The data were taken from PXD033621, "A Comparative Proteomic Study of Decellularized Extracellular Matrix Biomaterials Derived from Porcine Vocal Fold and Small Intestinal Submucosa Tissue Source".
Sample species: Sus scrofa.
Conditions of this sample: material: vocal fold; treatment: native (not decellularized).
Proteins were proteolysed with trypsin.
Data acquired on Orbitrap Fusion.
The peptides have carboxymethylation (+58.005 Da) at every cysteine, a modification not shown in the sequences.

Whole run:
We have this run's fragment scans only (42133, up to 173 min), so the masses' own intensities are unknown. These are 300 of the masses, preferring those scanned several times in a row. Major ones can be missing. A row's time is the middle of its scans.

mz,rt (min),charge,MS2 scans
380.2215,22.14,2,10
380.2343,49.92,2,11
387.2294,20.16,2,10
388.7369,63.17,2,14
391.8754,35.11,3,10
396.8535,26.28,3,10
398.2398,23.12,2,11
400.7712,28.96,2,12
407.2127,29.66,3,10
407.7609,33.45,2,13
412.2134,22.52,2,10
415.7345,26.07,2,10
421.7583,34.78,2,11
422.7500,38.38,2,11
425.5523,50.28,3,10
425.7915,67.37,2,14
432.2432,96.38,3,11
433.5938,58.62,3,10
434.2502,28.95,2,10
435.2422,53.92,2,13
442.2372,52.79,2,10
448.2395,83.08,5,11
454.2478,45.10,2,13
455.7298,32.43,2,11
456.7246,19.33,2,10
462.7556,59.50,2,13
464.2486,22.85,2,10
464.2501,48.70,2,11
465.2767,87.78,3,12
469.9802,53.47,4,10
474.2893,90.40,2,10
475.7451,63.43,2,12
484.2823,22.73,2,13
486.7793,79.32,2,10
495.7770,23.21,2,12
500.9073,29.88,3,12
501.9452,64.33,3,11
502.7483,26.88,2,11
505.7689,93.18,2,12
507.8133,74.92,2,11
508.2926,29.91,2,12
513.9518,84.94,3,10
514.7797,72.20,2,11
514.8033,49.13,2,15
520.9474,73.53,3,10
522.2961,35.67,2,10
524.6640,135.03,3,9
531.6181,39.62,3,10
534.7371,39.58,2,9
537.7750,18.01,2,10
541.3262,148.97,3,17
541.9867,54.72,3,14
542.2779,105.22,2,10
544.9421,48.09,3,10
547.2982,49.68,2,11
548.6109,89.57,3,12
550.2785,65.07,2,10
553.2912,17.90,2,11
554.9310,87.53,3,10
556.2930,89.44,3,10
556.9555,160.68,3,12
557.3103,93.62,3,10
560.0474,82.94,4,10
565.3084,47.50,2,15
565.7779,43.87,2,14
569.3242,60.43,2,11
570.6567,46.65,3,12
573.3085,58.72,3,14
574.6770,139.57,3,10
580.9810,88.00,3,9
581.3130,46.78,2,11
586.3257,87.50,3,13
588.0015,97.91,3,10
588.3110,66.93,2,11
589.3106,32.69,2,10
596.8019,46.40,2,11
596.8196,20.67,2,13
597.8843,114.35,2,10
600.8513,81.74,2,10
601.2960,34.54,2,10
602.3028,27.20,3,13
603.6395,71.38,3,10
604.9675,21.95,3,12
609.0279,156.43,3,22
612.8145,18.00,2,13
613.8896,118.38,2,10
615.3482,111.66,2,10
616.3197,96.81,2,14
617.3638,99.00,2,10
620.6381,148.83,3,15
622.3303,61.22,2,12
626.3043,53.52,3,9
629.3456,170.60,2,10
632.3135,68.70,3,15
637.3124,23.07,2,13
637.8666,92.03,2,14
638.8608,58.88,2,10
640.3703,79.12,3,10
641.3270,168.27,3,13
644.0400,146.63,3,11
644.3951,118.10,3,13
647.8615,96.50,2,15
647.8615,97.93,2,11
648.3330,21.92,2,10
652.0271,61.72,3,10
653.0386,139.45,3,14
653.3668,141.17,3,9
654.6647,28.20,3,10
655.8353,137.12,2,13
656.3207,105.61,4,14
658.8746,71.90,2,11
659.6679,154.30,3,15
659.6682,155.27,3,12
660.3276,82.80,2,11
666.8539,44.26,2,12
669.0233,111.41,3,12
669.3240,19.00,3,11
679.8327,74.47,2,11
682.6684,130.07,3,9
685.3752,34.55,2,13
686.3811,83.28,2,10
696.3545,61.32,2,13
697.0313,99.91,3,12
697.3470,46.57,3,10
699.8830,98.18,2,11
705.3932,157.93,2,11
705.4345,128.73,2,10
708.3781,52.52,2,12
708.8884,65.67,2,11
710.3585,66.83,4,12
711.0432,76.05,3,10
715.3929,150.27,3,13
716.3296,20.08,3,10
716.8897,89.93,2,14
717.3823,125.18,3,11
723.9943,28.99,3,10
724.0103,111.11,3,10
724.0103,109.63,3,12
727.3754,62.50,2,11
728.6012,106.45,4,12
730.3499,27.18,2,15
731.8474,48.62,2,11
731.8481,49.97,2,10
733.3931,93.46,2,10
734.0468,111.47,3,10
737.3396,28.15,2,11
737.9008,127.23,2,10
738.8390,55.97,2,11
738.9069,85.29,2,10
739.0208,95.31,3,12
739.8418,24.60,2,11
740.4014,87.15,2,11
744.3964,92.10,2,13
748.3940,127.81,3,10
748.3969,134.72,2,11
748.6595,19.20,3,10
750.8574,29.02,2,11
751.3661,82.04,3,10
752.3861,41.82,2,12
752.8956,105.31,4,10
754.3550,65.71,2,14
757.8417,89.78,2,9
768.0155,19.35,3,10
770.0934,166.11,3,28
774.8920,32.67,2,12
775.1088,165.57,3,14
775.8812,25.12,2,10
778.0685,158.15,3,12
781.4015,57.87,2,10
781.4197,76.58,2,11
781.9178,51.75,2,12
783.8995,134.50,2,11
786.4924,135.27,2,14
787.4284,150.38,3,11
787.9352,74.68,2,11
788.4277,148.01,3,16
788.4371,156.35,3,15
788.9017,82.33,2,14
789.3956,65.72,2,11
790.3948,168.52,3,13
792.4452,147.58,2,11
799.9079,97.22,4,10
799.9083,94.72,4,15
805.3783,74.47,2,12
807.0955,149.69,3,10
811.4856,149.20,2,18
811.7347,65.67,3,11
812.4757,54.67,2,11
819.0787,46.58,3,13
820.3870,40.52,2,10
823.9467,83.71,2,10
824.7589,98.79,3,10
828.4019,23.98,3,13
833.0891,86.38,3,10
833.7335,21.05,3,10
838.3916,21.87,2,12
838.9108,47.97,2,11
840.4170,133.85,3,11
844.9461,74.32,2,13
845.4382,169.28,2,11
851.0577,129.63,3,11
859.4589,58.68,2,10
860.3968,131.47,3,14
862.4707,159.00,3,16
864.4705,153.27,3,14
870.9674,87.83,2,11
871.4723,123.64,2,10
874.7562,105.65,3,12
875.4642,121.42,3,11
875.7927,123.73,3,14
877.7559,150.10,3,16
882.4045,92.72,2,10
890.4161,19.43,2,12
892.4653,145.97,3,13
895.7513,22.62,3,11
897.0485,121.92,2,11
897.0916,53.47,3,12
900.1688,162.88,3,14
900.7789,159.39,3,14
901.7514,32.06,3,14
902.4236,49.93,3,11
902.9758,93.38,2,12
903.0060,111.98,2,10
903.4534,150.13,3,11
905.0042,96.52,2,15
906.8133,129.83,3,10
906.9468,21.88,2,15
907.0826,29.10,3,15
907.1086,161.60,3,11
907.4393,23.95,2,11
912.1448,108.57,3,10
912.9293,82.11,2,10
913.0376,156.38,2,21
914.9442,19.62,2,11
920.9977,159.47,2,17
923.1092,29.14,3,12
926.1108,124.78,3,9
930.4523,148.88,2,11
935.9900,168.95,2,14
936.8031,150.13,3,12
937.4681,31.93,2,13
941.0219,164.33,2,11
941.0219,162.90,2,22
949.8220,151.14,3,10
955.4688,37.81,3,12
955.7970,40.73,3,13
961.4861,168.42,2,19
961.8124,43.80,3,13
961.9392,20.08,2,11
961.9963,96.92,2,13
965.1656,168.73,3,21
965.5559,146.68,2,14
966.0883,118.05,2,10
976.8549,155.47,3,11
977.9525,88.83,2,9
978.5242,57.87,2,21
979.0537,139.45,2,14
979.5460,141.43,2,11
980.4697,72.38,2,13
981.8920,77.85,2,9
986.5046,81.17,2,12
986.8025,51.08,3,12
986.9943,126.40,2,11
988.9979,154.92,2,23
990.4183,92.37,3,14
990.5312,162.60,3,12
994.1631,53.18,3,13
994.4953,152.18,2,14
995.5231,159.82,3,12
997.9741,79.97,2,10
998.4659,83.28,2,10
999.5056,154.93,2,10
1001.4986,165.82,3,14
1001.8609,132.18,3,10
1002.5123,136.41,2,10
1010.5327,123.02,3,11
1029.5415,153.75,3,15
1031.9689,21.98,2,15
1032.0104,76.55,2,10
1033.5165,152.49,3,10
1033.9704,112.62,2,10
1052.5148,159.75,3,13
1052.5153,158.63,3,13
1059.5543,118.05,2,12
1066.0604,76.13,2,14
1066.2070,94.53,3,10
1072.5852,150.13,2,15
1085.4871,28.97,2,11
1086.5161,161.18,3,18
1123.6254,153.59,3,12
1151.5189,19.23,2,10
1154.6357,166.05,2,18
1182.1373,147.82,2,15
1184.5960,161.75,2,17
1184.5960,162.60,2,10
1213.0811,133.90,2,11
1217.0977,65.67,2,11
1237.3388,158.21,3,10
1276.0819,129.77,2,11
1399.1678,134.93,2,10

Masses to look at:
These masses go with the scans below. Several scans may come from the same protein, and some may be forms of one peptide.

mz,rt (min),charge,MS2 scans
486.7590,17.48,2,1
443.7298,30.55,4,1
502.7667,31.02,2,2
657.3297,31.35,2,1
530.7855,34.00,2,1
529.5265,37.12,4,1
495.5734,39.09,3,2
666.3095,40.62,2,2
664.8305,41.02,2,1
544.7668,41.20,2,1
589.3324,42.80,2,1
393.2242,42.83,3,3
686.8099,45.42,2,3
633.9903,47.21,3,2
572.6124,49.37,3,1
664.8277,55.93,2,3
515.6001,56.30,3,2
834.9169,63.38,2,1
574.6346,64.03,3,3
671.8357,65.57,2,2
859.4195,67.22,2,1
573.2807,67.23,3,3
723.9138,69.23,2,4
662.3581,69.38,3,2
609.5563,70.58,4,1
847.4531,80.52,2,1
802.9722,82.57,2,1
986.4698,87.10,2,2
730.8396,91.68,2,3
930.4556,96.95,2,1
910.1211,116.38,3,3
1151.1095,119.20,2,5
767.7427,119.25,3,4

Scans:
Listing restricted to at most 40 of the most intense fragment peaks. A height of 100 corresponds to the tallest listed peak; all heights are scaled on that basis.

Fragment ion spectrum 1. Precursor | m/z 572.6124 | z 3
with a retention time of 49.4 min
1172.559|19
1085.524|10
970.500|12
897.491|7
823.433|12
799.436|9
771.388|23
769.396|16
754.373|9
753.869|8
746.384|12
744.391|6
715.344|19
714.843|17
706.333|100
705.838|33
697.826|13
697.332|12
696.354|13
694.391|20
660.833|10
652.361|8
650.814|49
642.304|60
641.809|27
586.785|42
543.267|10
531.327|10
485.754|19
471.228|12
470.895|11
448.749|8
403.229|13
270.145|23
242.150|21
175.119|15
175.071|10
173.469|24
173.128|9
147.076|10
Annotation: a2 (147.076) | b2 (175.071) | y1 (175.119) | int(LQ) (242.150) | b3-H2O (270.145) | y3 (403.229) | y7++ (485.754) | y4 (531.327) | y8++ (543.267) | y9++ (586.785) | y10-H2O++ (641.809) | y10-NH3++ (642.304) | y10++ (650.814) | y5 (694.391) | y11-H2O++ (705.838) | y11-NH3++ (706.333) | y11++ (714.843) | y11++ iso1 (715.344) | y12++ (771.388) | y6 (823.433) | y7 (970.500) | y8 (1085.524) | y9 (1172.559)
Peptide: SSLQQSDFEYKLDR [confident, 99%]

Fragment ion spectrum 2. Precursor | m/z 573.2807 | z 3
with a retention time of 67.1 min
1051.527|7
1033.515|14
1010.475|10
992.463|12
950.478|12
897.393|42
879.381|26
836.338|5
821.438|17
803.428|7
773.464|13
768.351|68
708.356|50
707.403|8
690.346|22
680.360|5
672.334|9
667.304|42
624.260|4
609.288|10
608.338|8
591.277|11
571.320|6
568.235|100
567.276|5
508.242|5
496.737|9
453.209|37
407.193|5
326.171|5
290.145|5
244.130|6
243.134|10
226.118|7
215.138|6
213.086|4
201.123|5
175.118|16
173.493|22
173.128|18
Annotation: int(TV-CO) (173.128) | y1 (175.118) | int(TV) (201.123) | int(LE-CO) (215.138) | b2-H2O (226.118) | int(LE) (243.134) | b2 (244.130) | y2 (290.145) | b3 (407.193) | y3 (453.209) | y8-H2O++ (496.737) | b4 (508.242) | precursor-H2O+++ (567.276) | y4 (568.235) | b5-H2O (591.277) | b5 (609.288) | y5 (667.304) | a6 (680.360) | b6-H2O (690.346) | b6 (708.356) | y6 (768.351) | b7-H2O (803.428) | b7 (821.438) | y7-H2O (879.381) | y7 (897.393) | b8 (950.478) | y8-H2O (992.463) | y8 (1010.475) | b9-H2O (1033.515) | b9 (1051.527)
Peptide: DKYTTVLETVDYDR [confident, 99%]

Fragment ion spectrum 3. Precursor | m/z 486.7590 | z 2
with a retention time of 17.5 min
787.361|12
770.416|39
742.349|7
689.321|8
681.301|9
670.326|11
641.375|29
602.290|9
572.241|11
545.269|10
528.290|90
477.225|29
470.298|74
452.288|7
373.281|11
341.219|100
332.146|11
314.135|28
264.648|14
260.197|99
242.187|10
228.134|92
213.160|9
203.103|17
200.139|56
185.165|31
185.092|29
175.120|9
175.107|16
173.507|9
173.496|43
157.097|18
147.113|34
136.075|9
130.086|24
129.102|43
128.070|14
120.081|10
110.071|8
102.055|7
Annotation: immonium E (102.055) | a2 (175.107) | y1 (175.120) | b2-H2O (185.092) | b2 (203.103) | y4++ (264.648) | b3-H2O (314.135) | b3 (332.146) | y4 (528.290) | y5 (641.375) | y6 (770.416)
Peptide: TTELPQQR [confident, 99%]

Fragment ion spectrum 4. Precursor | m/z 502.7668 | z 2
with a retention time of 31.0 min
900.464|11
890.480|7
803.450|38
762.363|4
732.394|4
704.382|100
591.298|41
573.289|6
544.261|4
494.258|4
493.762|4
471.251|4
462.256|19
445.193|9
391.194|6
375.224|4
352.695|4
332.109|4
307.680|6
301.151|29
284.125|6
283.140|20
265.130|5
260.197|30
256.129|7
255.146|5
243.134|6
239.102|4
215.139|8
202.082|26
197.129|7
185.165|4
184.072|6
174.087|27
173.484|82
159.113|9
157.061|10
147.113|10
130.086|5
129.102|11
Annotation: y1-H2O (129.102) | y1-NH3 (130.086) | y1 (147.113) | a2 (174.087) | b2-H2O (184.072) | b2 (202.082) | int(IE-CO) (215.139) | int(IE) (243.134) | y2 (260.197) | b3-H2O (283.140) | b3-NH3 (284.125) | b3 (301.151) | int(ESD) (332.109) | y6++ (352.695) | y3 (375.224) | int(IESD) (445.193) | y4 (462.256) | precursor-H2O++ (493.762) | precursor-NH3++ (494.258) | y5-H2O (573.289) | y5 (591.298) | y6 (704.382) | y7 (803.450) | y8 (890.480)
Peptide: NSVIESDLK [confident, 99%]

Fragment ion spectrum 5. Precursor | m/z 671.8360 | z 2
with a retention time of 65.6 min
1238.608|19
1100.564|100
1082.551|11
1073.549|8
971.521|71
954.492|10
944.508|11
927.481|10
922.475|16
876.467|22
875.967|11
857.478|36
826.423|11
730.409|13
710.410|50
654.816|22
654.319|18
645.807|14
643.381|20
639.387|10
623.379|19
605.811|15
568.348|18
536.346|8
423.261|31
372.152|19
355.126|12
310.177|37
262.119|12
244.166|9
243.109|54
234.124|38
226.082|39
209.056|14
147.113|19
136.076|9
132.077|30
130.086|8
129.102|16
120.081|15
Annotation: immonium F (120.081) | y1-H2O (129.102) | y1-NH3 (130.086) | immonium Y (136.076) | y1 (147.113) | b2-NH3 (226.082) | int(NF-CO) (234.124) | b2 (243.109) | int(NF) (262.119) | y2 (310.177) | b3-NH3 (355.126) | b3 (372.152) | y3 (423.261) | y4 (536.346) | y10-H2O++ (605.811) | y5 (623.379) | y6 (710.410) | y7 (857.478) | y8-NH3 (954.492) | y8 (971.521) | y9-H2O (1082.551) | y9 (1100.564)
Peptide: NQENFSSILYK [confident, 99%]

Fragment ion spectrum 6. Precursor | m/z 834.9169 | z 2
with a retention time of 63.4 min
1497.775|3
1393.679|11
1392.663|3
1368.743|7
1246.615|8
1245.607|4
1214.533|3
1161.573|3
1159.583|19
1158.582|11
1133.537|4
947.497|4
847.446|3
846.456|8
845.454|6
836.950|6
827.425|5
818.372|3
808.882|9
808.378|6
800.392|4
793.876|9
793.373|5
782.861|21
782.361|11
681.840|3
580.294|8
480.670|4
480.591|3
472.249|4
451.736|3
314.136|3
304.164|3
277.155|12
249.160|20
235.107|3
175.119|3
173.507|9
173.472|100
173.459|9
Annotation: a2 (249.160) | b2 (277.155) | y4 (472.249) | y7-H2O (827.425) | y7 (845.454) | y10 (1158.582) | y11 (1245.607) | y12 (1392.663)
Peptide: YIFSPDTPYITHSK [probable, 90%]

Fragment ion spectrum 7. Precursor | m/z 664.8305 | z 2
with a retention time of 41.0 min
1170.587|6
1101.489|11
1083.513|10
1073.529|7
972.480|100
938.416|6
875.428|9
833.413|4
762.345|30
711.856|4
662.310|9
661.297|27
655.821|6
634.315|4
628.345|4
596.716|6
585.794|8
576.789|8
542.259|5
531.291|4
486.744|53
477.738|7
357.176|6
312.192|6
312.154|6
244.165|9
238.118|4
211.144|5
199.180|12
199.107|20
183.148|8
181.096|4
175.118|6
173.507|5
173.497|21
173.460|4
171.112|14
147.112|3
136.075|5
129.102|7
Annotation: int(TP-CO) (171.112) | y1 (175.118) | int(TP-H2O) (181.096) | int(PI-CO) (183.148) | int(TP) (199.107) | int(PI) (211.144) | b3-H2O (238.118) | int(TPI) (312.192) | b4 (357.176) | y8-H2O++ (477.738) | y8++ (486.744) | y10-H2O++ (576.789) | y10++ (585.794) | precursor-H2O++ (655.821) | y5 (661.297) | y6 (762.345) | y7 (875.428) | y8 (972.480) | y9 (1073.529) | y10 (1170.587)
Peptide: GTPTPITPEMER [confident, 99%]

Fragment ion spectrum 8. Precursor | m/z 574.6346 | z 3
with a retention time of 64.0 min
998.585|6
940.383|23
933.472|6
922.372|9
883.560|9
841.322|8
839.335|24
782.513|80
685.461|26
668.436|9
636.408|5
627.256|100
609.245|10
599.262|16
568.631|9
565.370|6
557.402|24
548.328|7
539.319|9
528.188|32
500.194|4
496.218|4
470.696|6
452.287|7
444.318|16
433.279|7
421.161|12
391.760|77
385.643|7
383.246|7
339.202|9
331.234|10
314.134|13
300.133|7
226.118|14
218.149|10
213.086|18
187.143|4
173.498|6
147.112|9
Annotation: y1 (147.112) | int(PD) (213.086) | y2 (218.149) | int(PQ) (226.118) | b6++ (314.134) | y3 (331.234) | int(PQI) (339.202) | y7-NH3++ (383.246) | y7++ (391.760) | y8-H2O++ (433.279) | y4 (444.318) | int(PQIL) (452.287) | b9++ (470.696) | a5 (500.194) | b5 (528.188) | y10-H2O++ (539.319) | y10++ (548.328) | y5 (557.402) | int(PQILL) (565.370) | precursor-H2O+++ (568.631) | a6 (599.262) | b6-H2O (609.245) | b6 (627.256) | int(PQILLA) (636.408) | y6-NH3 (668.436) | y6 (685.461) | y7 (782.513) | b8 (839.335) | y8 (883.560) | b9-H2O (922.372) | b9 (940.383) | y9 (998.585)
Peptide: GTCHAVPDTPQILLAK [confident, 99%]

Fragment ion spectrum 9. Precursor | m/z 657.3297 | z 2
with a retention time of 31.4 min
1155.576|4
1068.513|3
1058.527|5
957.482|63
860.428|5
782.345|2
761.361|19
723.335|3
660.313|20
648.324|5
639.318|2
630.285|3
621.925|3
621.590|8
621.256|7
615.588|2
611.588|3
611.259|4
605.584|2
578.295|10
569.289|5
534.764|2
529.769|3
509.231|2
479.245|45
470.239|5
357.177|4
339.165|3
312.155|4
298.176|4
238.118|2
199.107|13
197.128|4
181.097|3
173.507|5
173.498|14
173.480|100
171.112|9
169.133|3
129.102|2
Annotation: int(PV-CO) (169.133) | int(TP-CO) (171.112) | int(TP-H2O) (181.097) | int(PV) (197.128) | int(TP) (199.107) | b3-H2O (238.118) | int(TPV) (298.176) | b4-H2O (339.165) | b4 (357.177) | y8-H2O++ (470.239) | y8++ (479.245) | y9++ (529.769) | y10-H2O++ (569.289) | y10++ (578.295) | precursor-H2O++ (648.324) | y5 (660.313) | y6 (761.361) | y7 (860.428) | y8 (957.482) | y9 (1058.527) | y10 (1155.576)
Peptide: GTPTPVTPEMQR [confident, 99%]

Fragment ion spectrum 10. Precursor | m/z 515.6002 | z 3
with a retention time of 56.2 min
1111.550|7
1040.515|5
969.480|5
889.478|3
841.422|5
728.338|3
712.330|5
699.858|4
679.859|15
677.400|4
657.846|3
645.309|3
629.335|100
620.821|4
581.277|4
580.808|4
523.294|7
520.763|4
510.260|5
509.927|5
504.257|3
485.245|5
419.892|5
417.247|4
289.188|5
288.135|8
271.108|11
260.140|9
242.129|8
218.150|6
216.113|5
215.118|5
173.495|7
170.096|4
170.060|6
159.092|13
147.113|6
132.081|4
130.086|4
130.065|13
Annotation: y1-NH3 (130.086) | y1 (147.113) | immonium W (159.092) | y2 (218.150) | a2 (260.140) | b2 (288.135) | y3 (289.188) | y4 (417.247) | y11+++ (419.892) | precursor-NH3+++ (509.927) | precursor-NH3+++ iso1 (510.260) | y9++ (523.294) | y10++ (580.808) | y11-NH3++ (620.821) | y11++ (629.335) | y6 (677.400) | y12++ (679.859) | int(PDRPDF) (728.338) | y8 (889.478)
Peptide: WTPDRPDFIQAAK [confident, 99%]

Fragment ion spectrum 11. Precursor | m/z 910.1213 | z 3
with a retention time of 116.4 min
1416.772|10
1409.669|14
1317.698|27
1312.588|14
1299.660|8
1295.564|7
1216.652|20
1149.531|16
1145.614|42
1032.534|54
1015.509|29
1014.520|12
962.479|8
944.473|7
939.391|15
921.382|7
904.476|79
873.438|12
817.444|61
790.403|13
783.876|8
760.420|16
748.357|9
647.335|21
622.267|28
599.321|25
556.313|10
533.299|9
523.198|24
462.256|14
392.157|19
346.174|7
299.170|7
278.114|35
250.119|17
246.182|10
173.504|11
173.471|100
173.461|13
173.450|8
Annotation: y2 (246.182) | a2 (250.119) | b2 (278.114) | int(INA) (299.170) | b3 (392.157) | y4 (462.256) | b4 (523.198) | y5 (533.299) | b5 (622.267) | y6 (647.335) | y7 (760.420) | y8 (817.444) | y9 (904.476) | b8-H2O (921.382) | b8 (939.391) | y10-H2O (1014.520) | y10-NH3 (1015.509) | y10 (1032.534) | y11 (1145.614) | b10 (1149.531) | y12 (1216.652) | b11-NH3 (1295.564) | b11 (1312.588) | y13 (1317.698) | y14 (1416.772)
Peptide: NYNMVTDTPLYVTALQSGINASEVK [confident, 99%]

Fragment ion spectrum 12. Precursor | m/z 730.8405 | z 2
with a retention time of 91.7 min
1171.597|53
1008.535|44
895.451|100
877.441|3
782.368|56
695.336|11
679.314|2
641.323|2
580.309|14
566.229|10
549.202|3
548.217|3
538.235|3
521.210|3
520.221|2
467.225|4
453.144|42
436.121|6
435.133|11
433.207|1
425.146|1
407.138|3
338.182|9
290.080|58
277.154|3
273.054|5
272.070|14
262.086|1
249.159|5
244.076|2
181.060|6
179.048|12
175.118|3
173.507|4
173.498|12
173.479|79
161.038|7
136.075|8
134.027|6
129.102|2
Annotation: a1 (134.027) | immonium Y (136.075) | y1 (175.118) | int(YI-CO) (249.159) | a2 (262.086) | b2-H2O (272.070) | b2-NH3 (273.054) | int(YI) (277.154) | b2 (290.080) | y2 (338.182) | a3 (425.146) | b3-H2O (435.133) | b3-NH3 (436.121) | b3 (453.144) | y3 (467.225) | a4 (538.235) | b4-H2O (548.217) | b4-NH3 (549.202) | b4 (566.229) | y4 (580.309) | y10-H2O++ (641.323) | b5 (679.314) | y5 (695.336) | y6 (782.368) | y7-H2O (877.441) | y7 (895.451) | y8 (1008.535) | y9 (1171.597)
Peptide: CQYILSDLEYR [confident, 99%]

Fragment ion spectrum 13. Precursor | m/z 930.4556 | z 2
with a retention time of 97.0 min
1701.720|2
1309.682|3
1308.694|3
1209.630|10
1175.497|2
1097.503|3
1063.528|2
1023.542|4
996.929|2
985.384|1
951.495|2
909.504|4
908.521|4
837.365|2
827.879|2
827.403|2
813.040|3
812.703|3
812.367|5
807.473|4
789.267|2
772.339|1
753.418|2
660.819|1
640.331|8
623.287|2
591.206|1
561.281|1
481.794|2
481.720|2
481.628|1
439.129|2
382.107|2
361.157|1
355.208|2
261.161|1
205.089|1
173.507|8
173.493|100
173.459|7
Annotation: y3 (355.208) | y7 (807.473) | b7 (837.365) | y8 (908.521) | y9 (1023.542) | y10 (1209.630) | y11 (1308.694)
Peptide: GIGCYVWDTPEILHAK [probable, 90%]

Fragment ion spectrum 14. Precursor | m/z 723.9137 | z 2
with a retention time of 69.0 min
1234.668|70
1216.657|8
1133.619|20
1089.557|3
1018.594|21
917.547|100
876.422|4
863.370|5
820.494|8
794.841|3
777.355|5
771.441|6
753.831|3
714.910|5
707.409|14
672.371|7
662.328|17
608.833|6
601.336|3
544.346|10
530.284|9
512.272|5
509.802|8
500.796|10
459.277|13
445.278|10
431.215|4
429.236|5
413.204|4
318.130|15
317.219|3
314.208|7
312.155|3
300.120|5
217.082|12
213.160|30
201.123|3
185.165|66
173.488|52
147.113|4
Annotation: y1 (147.113) | a2 (185.165) | int(VT) (201.123) | b2 (213.160) | int(TD) (217.082) | int(TDT-H2O) (300.120) | b3 (314.208) | y3 (317.219) | int(TDT) (318.130) | b4 (429.236) | y4 (445.278) | y8++ (459.277) | y9-H2O++ (500.796) | y9++ (509.802) | b5-H2O (512.272) | b5 (530.284) | y5 (544.346) | int(PLYVQ) (601.336) | y11-H2O++ (608.833) | int(PLYVQA) (672.371) | y6 (707.409) | precursor-H2O++ (714.910) | y7 (820.494) | y8 (917.547) | y9 (1018.594) | y10 (1133.619) | y11-H2O (1216.657) | y11 (1234.668)
Peptide: LVTDTPLYVQAVK [confident, 99%]

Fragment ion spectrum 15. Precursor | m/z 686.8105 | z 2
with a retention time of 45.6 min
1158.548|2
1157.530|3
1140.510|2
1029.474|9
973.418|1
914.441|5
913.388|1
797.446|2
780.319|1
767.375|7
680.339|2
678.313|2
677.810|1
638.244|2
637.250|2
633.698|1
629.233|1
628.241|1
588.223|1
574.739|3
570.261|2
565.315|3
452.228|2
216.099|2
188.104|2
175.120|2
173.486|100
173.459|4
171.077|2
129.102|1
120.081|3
Annotation: immonium F (120.081) | y1 (175.120) | a2 (188.104) | b2 (216.099) | y3 (452.228) | y4 (565.315) | y9-H2O++ (570.261) | precursor-H2O++ (677.810) | precursor-H2O++ iso1 (678.313) | y5 (680.339) | y6 (767.375) | y7 (914.441) | y8 (1029.474) | y9-NH3 (1140.510) | y9 (1157.530)
Peptide: NTQDFSDINYR [confident, 99%]

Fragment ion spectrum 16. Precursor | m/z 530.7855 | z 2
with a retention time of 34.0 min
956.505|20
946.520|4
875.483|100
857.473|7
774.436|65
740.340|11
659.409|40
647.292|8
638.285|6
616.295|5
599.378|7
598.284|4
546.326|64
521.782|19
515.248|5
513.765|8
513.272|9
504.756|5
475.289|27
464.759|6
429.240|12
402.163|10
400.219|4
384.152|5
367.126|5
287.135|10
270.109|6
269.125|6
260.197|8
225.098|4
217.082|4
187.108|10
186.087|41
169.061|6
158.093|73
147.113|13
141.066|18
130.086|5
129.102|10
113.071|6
Annotation: y1-H2O (129.102) | y1-NH3 (130.086) | y1 (147.113) | a2 (158.093) | b2-NH3 (169.061) | b2 (186.087) | int(TD) (217.082) | y2 (260.197) | b3-H2O (269.125) | b3-NH3 (270.109) | b3 (287.135) | b4-H2O (384.152) | int(IASQ) (400.219) | b4 (402.163) | y8-H2O++ (429.240) | y9-H2O++ (464.759) | y4 (475.289) | b5 (515.248) | precursor-H2O++ (521.782) | y5 (546.326) | y6 (659.409) | y7 (774.436) | y8-H2O (857.473) | y8 (875.483) | y9 (946.520)
Peptide: NATDIASQIK [confident, 99%]

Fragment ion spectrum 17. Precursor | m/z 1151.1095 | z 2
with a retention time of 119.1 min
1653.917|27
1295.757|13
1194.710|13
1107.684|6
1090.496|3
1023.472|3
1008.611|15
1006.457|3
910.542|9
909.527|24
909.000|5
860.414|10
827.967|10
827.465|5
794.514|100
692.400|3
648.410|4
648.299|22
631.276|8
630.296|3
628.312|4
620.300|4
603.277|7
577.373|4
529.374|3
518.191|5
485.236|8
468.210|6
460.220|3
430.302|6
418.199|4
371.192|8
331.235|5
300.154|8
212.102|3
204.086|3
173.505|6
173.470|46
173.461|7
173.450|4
Annotation: int(PN) (212.102) | b3 (300.154) | y3 (331.235) | b4 (371.192) | y4 (430.302) | int(PNFT) (460.220) | b5-NH3 (468.210) | b5 (485.236) | y5 (529.374) | int(PPAVVL) (577.373) | a6 (620.300) | b6-H2O (630.296) | b6-NH3 (631.276) | b6 (648.299) | y8 (794.514) | y16++ (827.465) | y17++ (909.000) | b9 (1006.457) | y10 (1008.611) | b10-NH3 (1090.496) | y11 (1107.684) | y12 (1194.710) | y13 (1295.757) | y16 (1653.917)
Peptide: DALANYPNFTSVVDPPAVVLAK [confident, 99%]

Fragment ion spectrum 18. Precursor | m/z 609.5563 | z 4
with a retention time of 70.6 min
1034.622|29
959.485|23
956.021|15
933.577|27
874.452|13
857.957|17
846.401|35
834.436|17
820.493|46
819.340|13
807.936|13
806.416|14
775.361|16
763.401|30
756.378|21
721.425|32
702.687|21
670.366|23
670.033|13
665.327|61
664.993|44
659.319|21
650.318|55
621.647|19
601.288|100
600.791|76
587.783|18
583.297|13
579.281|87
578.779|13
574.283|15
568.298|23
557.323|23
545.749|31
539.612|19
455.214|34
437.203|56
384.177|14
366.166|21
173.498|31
Annotation: b5 (574.283) | b16+++ (583.297) | y17+++ (664.993) | y17+++ iso1 (665.327) | y18+++ (702.687) | y13++ (756.378) | y6 (775.361) | y7 (846.401) | b16++ (874.452) | y8 (959.485)
Peptide: ESLIMNHVLNTSHLASSYQYK [probable, 90%]
Another precursor seems to contribute: GQTLVVQFTVK (2+, m/z 610.36): y6 (721.425) | y7 (820.493) | y8 (933.577) | y9 (1034.622)

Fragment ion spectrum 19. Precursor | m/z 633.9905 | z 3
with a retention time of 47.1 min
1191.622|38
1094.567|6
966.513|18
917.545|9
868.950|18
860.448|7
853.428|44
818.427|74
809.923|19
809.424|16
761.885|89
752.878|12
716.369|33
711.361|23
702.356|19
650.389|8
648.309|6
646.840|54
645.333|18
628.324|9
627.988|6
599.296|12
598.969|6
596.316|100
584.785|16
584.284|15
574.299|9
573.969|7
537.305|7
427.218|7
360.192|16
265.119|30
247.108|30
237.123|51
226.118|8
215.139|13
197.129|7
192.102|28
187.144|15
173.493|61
Annotation: int(TL-CO) (187.144) | int(TL-H2O) (197.129) | int(TL) (215.139) | int(PQ) (226.118) | a2 (237.123) | b2-H2O (247.108) | b2 (265.119) | b3-H2O (360.192) | y8++ (427.218) | y5 (574.299) | b10-NH3++ (584.284) | b10-NH3++ iso1 (584.785) | y11++ (596.316) | precursor-H2O+++ (627.988) | b11++ (628.324) | y6 (645.333) | y12++ (646.840) | y13-H2O++ (702.356) | y13++ (711.361) | y7 (716.369) | y14-H2O++ (752.878) | y14++ (761.885) | y15-H2O++ (809.424) | y15-H2O++ iso1 (809.923) | y15++ (818.427) | y8 (853.428) | y16++ (868.950) | y9 (966.513) | y10 (1094.567) | y11 (1191.622)
Peptide: YTLTETPQLHAAQEAAR [confident, 99%]

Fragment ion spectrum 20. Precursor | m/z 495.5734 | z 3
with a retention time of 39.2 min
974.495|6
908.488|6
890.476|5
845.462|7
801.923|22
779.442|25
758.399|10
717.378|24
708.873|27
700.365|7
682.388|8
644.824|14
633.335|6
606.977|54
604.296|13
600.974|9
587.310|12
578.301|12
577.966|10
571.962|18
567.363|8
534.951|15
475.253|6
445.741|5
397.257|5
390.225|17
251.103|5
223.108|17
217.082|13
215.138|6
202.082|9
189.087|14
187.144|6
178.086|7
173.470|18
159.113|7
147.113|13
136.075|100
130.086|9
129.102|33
Annotation: y1-H2O (129.102) | y1-NH3 (130.086) | y1 (147.113) | b2 (202.082) | y7++ (390.225) | y3 (397.257) | y8-H2O++ (445.741) | y5 (567.363) | y6 (682.388) | y7 (779.442) | y8-H2O (890.476) | y8 (908.488)
Peptide: SNCTIEPDAVHIK [confident, 99%]

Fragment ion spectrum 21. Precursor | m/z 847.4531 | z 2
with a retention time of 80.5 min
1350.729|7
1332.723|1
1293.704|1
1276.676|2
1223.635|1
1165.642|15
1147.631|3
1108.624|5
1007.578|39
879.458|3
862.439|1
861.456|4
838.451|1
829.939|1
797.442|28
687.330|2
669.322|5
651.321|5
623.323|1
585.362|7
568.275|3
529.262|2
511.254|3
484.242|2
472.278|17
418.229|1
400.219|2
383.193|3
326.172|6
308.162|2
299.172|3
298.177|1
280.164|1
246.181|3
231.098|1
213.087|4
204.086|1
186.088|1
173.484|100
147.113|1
Annotation: y1 (147.113) | int(GQ) (186.088) | b2-H2O (213.087) | b2 (231.098) | y2 (246.181) | int(IGQ) (299.172) | b3-H2O (326.172) | b4-H2O (383.193) | int(TIGQ) (400.219) | y4 (472.278) | b5-H2O (511.254) | b5 (529.262) | b6-H2O (568.275) | y5 (585.362) | b7-H2O (669.322) | b7 (687.330) | y7 (797.442) | precursor-H2O++ (838.451) | b9-H2O (879.458) | y9 (1007.578) | y10 (1108.624) | y11-H2O (1147.631) | y11 (1165.642) | y12-NH3 (1276.676) | y12 (1293.704) | y13-H2O (1332.723) | y13 (1350.729)
Peptide: ETIGQGTPIPDLPEVK [confident, 99%]

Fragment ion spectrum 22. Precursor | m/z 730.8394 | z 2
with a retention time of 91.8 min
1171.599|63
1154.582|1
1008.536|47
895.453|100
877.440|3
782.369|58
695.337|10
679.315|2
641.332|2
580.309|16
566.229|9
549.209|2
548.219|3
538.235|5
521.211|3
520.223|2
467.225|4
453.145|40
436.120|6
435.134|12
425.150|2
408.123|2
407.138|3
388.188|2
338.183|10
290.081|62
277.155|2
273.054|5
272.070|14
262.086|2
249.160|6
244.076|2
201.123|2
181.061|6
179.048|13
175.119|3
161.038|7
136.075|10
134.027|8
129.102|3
Same precursor as scan 12 and at about the same time. The peaks in common include that scan's y2, y3, y4, y5, y6, y7, y8 and y9.
Annotation: a1 (134.027) | immonium Y (136.075) | y1 (175.119) | int(LS) (201.123) | int(YI-CO) (249.160) | a2 (262.086) | b2-H2O (272.070) | b2-NH3 (273.054) | int(YI) (277.155) | b2 (290.081) | y2 (338.183) | a3 (425.150) | b3-H2O (435.134) | b3-NH3 (436.120) | b3 (453.145) | y3 (467.225) | a4 (538.235) | b4-H2O (548.219) | b4 (566.229) | y4 (580.309) | y10-H2O++ (641.332) | b5 (679.315) | y5 (695.337) | y6 (782.369) | y7-H2O (877.440) | y7 (895.453) | y8 (1008.536) | y9-NH3 (1154.582) | y9 (1171.599)
Peptide: CQYILSDLEYR [confident, 99%]

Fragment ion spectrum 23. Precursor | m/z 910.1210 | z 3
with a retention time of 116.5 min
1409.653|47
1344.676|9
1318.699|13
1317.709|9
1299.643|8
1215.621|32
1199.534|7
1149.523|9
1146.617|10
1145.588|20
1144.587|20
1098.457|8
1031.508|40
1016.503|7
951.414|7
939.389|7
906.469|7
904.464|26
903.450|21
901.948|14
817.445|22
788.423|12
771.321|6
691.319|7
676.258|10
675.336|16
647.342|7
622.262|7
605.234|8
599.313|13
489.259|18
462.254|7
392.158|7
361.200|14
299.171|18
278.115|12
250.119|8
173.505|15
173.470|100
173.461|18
Same precursor as scan 11 and at about the same time. Shared peaks include that scan's b5, b8, b10, y4, y6, y8, y9 and y13.
Annotation: a2 (250.119) | b2 (278.115) | int(INA) (299.171) | b3 (392.158) | y4 (462.254) | b5-NH3 (605.234) | b5 (622.262) | y6 (647.342) | y8 (817.445) | y9 (904.464) | b8 (939.389) | b10 (1149.523) | y13 (1317.709)
Peptide: NYNMVTDTPLYVTALQSGINASEVK [probable, 90%]
Another precursor seems to contribute: MTDQEAIQDLWQWR (2+, m/z 910.43): y2 (361.200) | y3 (489.259) | y4 (675.336) | b6 (676.258) | y5 (788.423) | y6 (903.450) | y7 (1031.508) | y8 (1144.587) | y10 (1344.676)

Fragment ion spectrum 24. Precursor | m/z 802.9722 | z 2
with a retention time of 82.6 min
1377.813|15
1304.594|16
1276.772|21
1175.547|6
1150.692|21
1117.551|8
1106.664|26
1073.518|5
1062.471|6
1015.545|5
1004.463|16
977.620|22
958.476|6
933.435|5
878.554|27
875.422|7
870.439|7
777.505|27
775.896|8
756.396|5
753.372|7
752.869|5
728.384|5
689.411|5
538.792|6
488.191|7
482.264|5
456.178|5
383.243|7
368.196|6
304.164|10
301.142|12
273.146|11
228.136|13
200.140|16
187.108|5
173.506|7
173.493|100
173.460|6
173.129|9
Annotation: a2 (200.140) | b2 (228.136) | b4-H2O (368.196) | y3 (383.243) | b5-NH3 (482.264) | y13++ (689.411) | y7 (777.505) | y8 (878.554) | y9 (977.620) | y10 (1106.664) | y12 (1276.772) | y13 (1377.813)
Peptide: NLTGLEVTPALLHVK [confident, 99%]

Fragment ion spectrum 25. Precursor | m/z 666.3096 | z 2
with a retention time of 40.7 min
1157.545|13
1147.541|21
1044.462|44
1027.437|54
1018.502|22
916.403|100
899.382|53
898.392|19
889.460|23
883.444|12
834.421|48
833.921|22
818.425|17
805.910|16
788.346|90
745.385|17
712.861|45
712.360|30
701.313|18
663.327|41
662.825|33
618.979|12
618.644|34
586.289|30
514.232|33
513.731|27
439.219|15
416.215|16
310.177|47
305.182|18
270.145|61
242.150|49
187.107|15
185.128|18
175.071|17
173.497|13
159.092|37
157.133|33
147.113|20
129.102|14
Compared with scan 1, the neutral mass is about 384.21 Da lighter. The peaks in common include scan 1's b2. Moved by the same mass: that scan's y4 to 147.113 (y1 here), y5 to 310.177 (y2 here), y6 to 439.219 (y3 here), y7 to 586.289 (y4 here), y8 to 701.313 (y5 here).
Annotation: y1-H2O (129.102) | y1 (147.113) | b2 (175.071) | int(LQ) (242.150) | b3-H2O (270.145) | y2 (310.177) | b4 (416.215) | y3 (439.219) | y8-H2O++ (513.731) | y8-H2O++ iso1 (514.232) | y4 (586.289) | y5 (701.313) | y6 (788.346) | y7-H2O (898.392) | y7-NH3 (899.382) | y7 (916.403) | y8-NH3 (1027.437) | y8 (1044.462) | y9 (1157.545)
Peptide: SSLQQSDFEYK [confident, 99%]
Another precursor seems to contribute: ALEEANTDLEVK (2+, m/z 666.34): b2 (185.128) | y7 (818.425) | y8 (889.460) | y9 (1018.502) | y10 (1147.541)

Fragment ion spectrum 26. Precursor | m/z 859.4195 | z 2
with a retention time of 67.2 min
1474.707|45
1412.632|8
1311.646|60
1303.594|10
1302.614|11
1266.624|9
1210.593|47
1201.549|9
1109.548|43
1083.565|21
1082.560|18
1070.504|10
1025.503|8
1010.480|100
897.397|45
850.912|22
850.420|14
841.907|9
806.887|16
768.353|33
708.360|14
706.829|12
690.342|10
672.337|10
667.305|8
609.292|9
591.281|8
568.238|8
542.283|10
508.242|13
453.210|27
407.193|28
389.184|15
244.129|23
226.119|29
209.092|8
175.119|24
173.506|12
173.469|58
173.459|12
Same neutral mass as scan 2, in a different charge state and at about the same time. Recurring here: scan 2's b6, y1, y3, y4, y5, y6, y7 and y8.
Annotation: y1 (175.119) | b2-H2O (226.119) | b2 (244.129) | b3-H2O (389.184) | b3 (407.193) | y3 (453.210) | b4 (508.242) | y4 (568.238) | b5-H2O (591.281) | b5 (609.292) | y5 (667.305) | b6-H2O (690.342) | b6 (708.360) | y6 (768.353) | precursor-H2O++ (850.420) | precursor-NH3++ (850.912) | y7 (897.397) | y8 (1010.480) | y9 (1109.548) | y10 (1210.593) | y11 (1311.646) | y12 (1474.707)
Peptide: DKYTTVLETVDYDR [confident, 99%]

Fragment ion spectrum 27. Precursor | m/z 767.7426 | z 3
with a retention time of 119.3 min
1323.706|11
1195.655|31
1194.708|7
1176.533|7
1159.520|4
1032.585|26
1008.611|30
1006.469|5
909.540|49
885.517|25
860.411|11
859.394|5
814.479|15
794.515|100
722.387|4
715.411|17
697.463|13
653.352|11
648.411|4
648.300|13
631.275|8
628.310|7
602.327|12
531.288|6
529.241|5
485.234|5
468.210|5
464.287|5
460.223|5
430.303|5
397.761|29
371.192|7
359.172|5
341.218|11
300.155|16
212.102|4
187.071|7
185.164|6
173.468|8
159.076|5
The same neutral mass as scan 17, in a different charge state and at about the same time. Shared peaks include that scan's b4, b5, b6, b9, y4, y8, y10 and y12.
Annotation: a2 (159.076) | b2 (187.071) | int(PN) (212.102) | b3 (300.155) | int(PNF) (359.172) | b4 (371.192) | y8++ (397.761) | y4 (430.303) | int(PPAVV) (464.287) | b5-NH3 (468.210) | b5 (485.234) | b6-NH3 (631.275) | b6 (648.300) | y7 (697.463) | y8 (794.515) | b8 (859.394) | y9 (909.540) | b9 (1006.469) | y10 (1008.611) | b11-H2O (1176.533) | y12 (1194.708)
Peptide: DALANYPNFTSVVDPPAVVLAK [confident, 99%]
Another precursor seems to contribute: VIQYFAVIAAIGDR (2+, m/z 768.43): b3 (341.218) | y5 (531.288) | y6 (602.327) | y7 (715.411) | b6 (722.387) | y8 (814.479) | y9 (885.517) | y10 (1032.585) | y11 (1195.655) | y12 (1323.706)

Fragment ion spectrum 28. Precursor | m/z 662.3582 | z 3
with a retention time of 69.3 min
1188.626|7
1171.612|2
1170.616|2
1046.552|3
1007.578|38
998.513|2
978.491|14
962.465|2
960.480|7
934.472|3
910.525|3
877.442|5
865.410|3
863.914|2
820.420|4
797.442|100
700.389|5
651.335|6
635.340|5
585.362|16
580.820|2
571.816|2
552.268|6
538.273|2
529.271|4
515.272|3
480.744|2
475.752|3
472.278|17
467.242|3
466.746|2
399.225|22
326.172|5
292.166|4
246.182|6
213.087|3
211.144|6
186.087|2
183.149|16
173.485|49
Compared with scan 21, the neutral mass is about 291.16 Da heavier. Recurring here: that scan's y2, y4, y5, y7 and y9. Shifted by that mass: that scan's b5 to 820.420 (b7 here), b7 to 978.491 (b9 here).
Annotation: int(PI-CO) (183.149) | int(GQ) (186.087) | int(PI) (211.144) | int(PD) (213.087) | y2 (246.182) | b2 (292.166) | int(IPD) (326.172) | y7++ (399.225) | y4 (472.278) | b9-H2O++ (480.744) | b10-H2O++ (529.271) | b10++ (538.273) | int(PDLPE) (552.268) | y5 (585.362) | b5 (635.340) | int(PDLPEV) (651.335) | y6 (700.389) | y7 (797.442) | b7 (820.420) | b8 (877.442) | y8 (910.525) | b9-H2O (960.480) | b9 (978.491) | y9 (1007.578) | b11-H2O (1170.616) | b11-NH3 (1171.612) | b11 (1188.626)
Peptide: YKETIGQGTPIPDLPEVK [confident, 99%]

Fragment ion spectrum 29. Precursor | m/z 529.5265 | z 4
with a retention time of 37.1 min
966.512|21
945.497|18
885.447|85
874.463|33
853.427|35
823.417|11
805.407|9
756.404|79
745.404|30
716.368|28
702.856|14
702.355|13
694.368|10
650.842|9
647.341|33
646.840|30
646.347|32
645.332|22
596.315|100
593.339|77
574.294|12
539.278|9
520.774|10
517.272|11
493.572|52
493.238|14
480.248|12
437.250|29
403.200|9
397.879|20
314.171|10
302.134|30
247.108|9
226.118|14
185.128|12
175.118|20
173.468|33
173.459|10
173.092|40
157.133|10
Relative to scan 19, this peptide measures about 215.13 Da heavier. Recurring here: scan 19's y5, y6, y7, y8, y9, y11++ and y12++. Shifted by that mass: scan 19's b2 to 480.248 (b4 here).
Annotation: y1 (175.118) | int(PQ) (226.118) | y11+++ (397.879) | b4 (480.248) | y10-NH3++ (539.278) | y5 (574.294) | y11++ (596.315) | y6 (645.332) | y12++ (646.840) | y12++ iso1 (647.341) | y13-H2O++ (702.355) | y13-H2O++ iso1 (702.856) | y7 (716.368) | b7-H2O (805.407) | b7 (823.417) | y8 (853.427) | y9 (966.512)
Peptide: SKYTLTETPQLHAAQEAAR [confident, 99%]
Another precursor seems to contribute: TAEYGVYVR (2+, m/z 529.27): b2 (173.092) | b3 (302.134) | y3 (437.250) | y5 (593.339) | y6 (756.404) | y7 (885.447)

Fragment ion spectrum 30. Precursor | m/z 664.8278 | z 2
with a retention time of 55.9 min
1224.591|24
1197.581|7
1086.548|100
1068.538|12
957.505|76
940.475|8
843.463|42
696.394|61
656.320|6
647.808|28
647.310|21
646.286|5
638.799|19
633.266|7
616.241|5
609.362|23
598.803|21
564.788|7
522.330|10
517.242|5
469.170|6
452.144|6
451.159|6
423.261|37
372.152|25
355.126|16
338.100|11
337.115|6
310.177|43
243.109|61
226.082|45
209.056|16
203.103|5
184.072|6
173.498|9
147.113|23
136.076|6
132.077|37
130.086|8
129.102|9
Annotation: y1-H2O (129.102) | y1-NH3 (130.086) | immonium Y (136.076) | y1 (147.113) | b2-NH3 (226.082) | b2 (243.109) | y2 (310.177) | b3-NH3 (355.126) | b3 (372.152) | y3 (423.261) | b4-NH3 (469.170) | y4 (522.330) | y10-H2O++ (598.803) | y5 (609.362) | b5-NH3 (616.241) | b5 (633.266) | precursor-NH3++ (656.320) | y6 (696.394) | y7 (843.463) | y8-NH3 (940.475) | y8 (957.505) | y9-H2O (1068.538) | y9 (1086.548) | y10-NH3 (1197.581)
Peptide: NQENFSSVLYK [possible, 50%]; NQENFSSVIYK [possible, 50%]

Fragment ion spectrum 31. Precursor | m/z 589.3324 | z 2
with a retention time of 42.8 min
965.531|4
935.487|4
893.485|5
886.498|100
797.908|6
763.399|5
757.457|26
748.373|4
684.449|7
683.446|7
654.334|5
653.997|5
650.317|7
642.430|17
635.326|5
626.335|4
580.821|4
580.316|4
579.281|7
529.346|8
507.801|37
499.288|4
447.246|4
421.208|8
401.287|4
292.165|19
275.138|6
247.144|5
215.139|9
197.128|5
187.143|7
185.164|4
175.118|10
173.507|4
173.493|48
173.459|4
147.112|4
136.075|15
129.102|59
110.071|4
Annotation: immonium Y (136.075) | y1 (175.118) | b2-NH3 (275.138) | b2 (292.165) | y3 (401.287) | b3 (421.208) | y8-NH3++ (499.288) | y8++ (507.801) | y4 (529.346) | precursor-NH3++ (580.821) | y5 (642.430) | y6 (757.457) | y7 (886.498)
Peptide: YKEDLQILR [confident, 99%]

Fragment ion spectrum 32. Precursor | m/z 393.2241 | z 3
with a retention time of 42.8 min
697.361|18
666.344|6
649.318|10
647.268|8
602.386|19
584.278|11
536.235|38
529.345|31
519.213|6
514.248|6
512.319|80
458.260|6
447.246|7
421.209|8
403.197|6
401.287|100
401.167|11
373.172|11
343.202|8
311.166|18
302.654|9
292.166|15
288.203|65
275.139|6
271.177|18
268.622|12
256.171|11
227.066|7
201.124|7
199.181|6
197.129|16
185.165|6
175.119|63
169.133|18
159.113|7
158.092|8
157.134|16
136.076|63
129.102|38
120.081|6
Same neutral mass as scan 31, at another charge and at about the same time. The peaks in common include scan 31's b2, b3, y1, y3 and y4.
Annotation: immonium Y (136.076) | y1-NH3 (158.092) | y1 (175.119) | b4++ (268.622) | y2-NH3 (271.177) | b2-NH3 (275.139) | y2 (288.203) | b2 (292.166) | int(KED) (373.172) | y3 (401.287) | b3-H2O (403.197) | b3 (421.209) | y4-NH3 (512.319) | b4-NH3 (519.213) | y4 (529.345) | b4 (536.235) | b5 (649.318)
Peptide: YKEDLQILR [confident, 98%]

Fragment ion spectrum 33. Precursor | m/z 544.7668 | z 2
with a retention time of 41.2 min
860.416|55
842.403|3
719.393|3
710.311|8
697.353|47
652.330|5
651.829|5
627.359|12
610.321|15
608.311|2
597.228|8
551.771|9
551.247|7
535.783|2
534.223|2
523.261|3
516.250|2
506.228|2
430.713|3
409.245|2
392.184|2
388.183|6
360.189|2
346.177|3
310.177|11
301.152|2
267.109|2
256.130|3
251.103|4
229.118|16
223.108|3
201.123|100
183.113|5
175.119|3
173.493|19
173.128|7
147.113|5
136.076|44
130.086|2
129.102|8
Annotation: y1-H2O (129.102) | y1-NH3 (130.086) | immonium Y (136.076) | y1 (147.113) | a2 (201.123) | int(YS-CO) (223.108) | b2 (229.118) | int(YS) (251.103) | int(SNV) (301.152) | y2 (310.177) | int(SSNV) (388.183) | b3 (392.184) | y3 (409.245) | y7++ (430.713) | y5 (610.321) | y6 (697.353) | y7-H2O (842.403) | y7 (860.416)
Peptide: DLYSSNVYK [confident, 99%]

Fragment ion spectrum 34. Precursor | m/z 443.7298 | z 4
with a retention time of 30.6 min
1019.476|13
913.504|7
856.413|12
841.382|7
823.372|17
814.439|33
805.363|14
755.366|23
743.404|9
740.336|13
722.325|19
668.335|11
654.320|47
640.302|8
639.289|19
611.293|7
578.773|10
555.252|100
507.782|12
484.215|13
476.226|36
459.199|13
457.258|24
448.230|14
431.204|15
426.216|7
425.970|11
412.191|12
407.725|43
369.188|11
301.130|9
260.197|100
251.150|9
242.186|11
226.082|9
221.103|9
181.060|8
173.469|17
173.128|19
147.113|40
Annotation: y1 (147.113) | b2-H2O (226.082) | y2-H2O (242.186) | int(LH) (251.150) | y2 (260.197) | int(HY) (301.130) | int(DRP) (369.188) | y7++ (407.725) | y8++ (457.258) | b4-H2O (476.226) | int(DRPD) (484.215) | y9++ (507.782) | b5-H2O (639.289) | b6-H2O (740.336) | y6 (743.404) | y7 (814.439) | b7-H2O (841.382) | y8 (913.504)
Peptide: ENLHYTTVADRPDIK [probable, 90%]

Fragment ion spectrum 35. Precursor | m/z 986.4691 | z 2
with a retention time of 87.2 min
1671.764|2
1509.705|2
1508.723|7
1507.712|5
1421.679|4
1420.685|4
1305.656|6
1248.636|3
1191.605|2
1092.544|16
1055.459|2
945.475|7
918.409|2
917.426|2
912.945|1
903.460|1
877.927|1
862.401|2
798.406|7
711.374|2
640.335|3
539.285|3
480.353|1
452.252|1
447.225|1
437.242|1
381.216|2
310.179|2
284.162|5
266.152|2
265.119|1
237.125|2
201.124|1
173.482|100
Annotation: b2 (201.124) | b3-H2O (284.162) | y2 (310.179) | y3 (381.216) | b4-H2O (447.225) | y4 (452.252) | y5 (539.285) | y6 (640.335) | y7 (711.374) | y8 (798.406) | b9-H2O (862.401) | y9 (945.475) | y10 (1092.544) | y11 (1191.605) | y12 (1248.636) | y13 (1305.656) | y14 (1420.685) | y14 iso1 (1421.679) | y15 (1507.712) | y15 iso1 (1508.723)
Peptide: LSTYSDGGVFFSATSAAYK [confident, 99%]

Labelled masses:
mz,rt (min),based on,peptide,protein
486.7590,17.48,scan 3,TTELPQQR,Nebulin isoform 3 (A0A481BBQ7)
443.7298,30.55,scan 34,ENLHYTTVADRPDIK,Nebulin isoform 3 (A0A481BBQ7)
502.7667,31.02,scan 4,NSVIESDLK,Nebulin isoform 3 (A0A481BBQ7)
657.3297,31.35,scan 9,GTPTPVTPEMQR,Nebulin isoform 3 (A0A481BBQ7)
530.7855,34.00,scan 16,NATDIASQIK,Nebulin isoform 3 (A0A481BBQ7)
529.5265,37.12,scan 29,SKYTLTETPQLHAAQEAAR,Nebulin isoform 3 (A0A481BBQ7)
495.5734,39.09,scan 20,SNCTIEPDAVHIK,Nebulin isoform 3 (A0A481BBQ7)
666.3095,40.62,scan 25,SSLQQSDFEYK,Nebulin isoform 3 (A0A481BBQ7)
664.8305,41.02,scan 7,GTPTPITPEMER,Nebulin isoform 3 (A0A481BBQ7)
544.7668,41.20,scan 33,DLYSSNVYK,Nebulin isoform 3 (A0A481BBQ7)
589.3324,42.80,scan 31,YKEDLQILR,Nebulin isoform 3 (A0A481BBQ7)
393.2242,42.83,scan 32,YKEDLQILR,Nebulin isoform 3 (A0A481BBQ7)
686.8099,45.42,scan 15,NTQDFSDINYR,Nebulin isoform 3 (A0A481BBQ7)
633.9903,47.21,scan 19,YTLTETPQLHAAQEAAR,Nebulin isoform 3 (A0A481BBQ7)
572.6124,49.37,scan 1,SSLQQSDFEYKLDR,Nebulin isoform 3 (A0A481BBQ7)
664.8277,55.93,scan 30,NQENFSSVLYK (I or L uncertain),Nebulin isoform 3 (A0A481BBQ7)
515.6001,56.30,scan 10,WTPDRPDFIQAAK,Nebulin isoform 3 (A0A481BBQ7)
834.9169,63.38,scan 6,YIFSPDTPYITHSK,Nebulin isoform 3 (A0A481BBQ7)
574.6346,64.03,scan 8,GTCHAVPDTPQILLAK,Nebulin isoform 3 (A0A481BBQ7)
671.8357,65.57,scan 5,NQENFSSILYK,Nebulin isoform 3 (A0A481BBQ7)
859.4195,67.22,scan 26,DKYTTVLETVDYDR,Nebulin isoform 3 (A0A481BBQ7)
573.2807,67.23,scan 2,DKYTTVLETVDYDR,Nebulin isoform 3 (A0A481BBQ7)
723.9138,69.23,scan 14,LVTDTPLYVQAVK,Nebulin isoform 3 (A0A481BBQ7)
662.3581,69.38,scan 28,YKETIGQGTPIPDLPEVK,Nebulin isoform 3 (A0A481BBQ7)
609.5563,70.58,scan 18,ESLIMNHVLNTSHLASSYQYK,Nebulin isoform 3 (A0A481BBQ7)
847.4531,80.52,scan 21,ETIGQGTPIPDLPEVK,Nebulin isoform 3 (A0A481BBQ7)
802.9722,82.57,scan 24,NLTGLEVTPALLHVK,Nebulin isoform 3 (A0A481BBQ7)
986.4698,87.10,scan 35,LSTYSDGGVFFSATSAAYK,Nebulin isoform 3 (A0A481BBQ7)
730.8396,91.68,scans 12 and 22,CQYILSDLEYR,Nebulin isoform 3 (A0A481BBQ7)
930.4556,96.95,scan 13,GIGCYVWDTPEILHAK,Nebulin isoform 3 (A0A481BBQ7)
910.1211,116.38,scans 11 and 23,NYNMVTDTPLYVTALQSGINASEVK,Nebulin isoform 3 (A0A481BBQ7)
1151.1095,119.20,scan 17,DALANYPNFTSVVDPPAVVLAK,Nebulin isoform 3 (A0A481BBQ7)
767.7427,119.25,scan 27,DALANYPNFTSVVDPPAVVLAK,Nebulin isoform 3 (A0A481BBQ7)

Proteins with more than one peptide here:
- Scans 1, 2, 3, 4, 5, 6, 7, 8, 9, 10, 11, 12, 13, 14, 15, 16, 17, 18, 19, 20, 21, 22, 23, 24, 25, 26, 27, 28, 29, 30, 31, 32, 33, 34 and 35: 30 peptides of Nebulin isoform 3 (A0A481BBQ7). These scans cover residues 4160-4178, 4363-4384, 4407-4420, 4531-4541, 4616-4640, 4650-4663, 4669-4677, 4825-4840, 4864-4876, 5064-5072, 5494-5506, 5533-5559, 5581-5589, 5599-5614, 5705-5719, 5821-5841, 5922-5936, 6012-6021, 6158-6175, 6211-6221, 6227-6238, 6242-6252, 6382-6393, 6499-6509, 6596-6614 and 6618-6625 of its 6704 residues.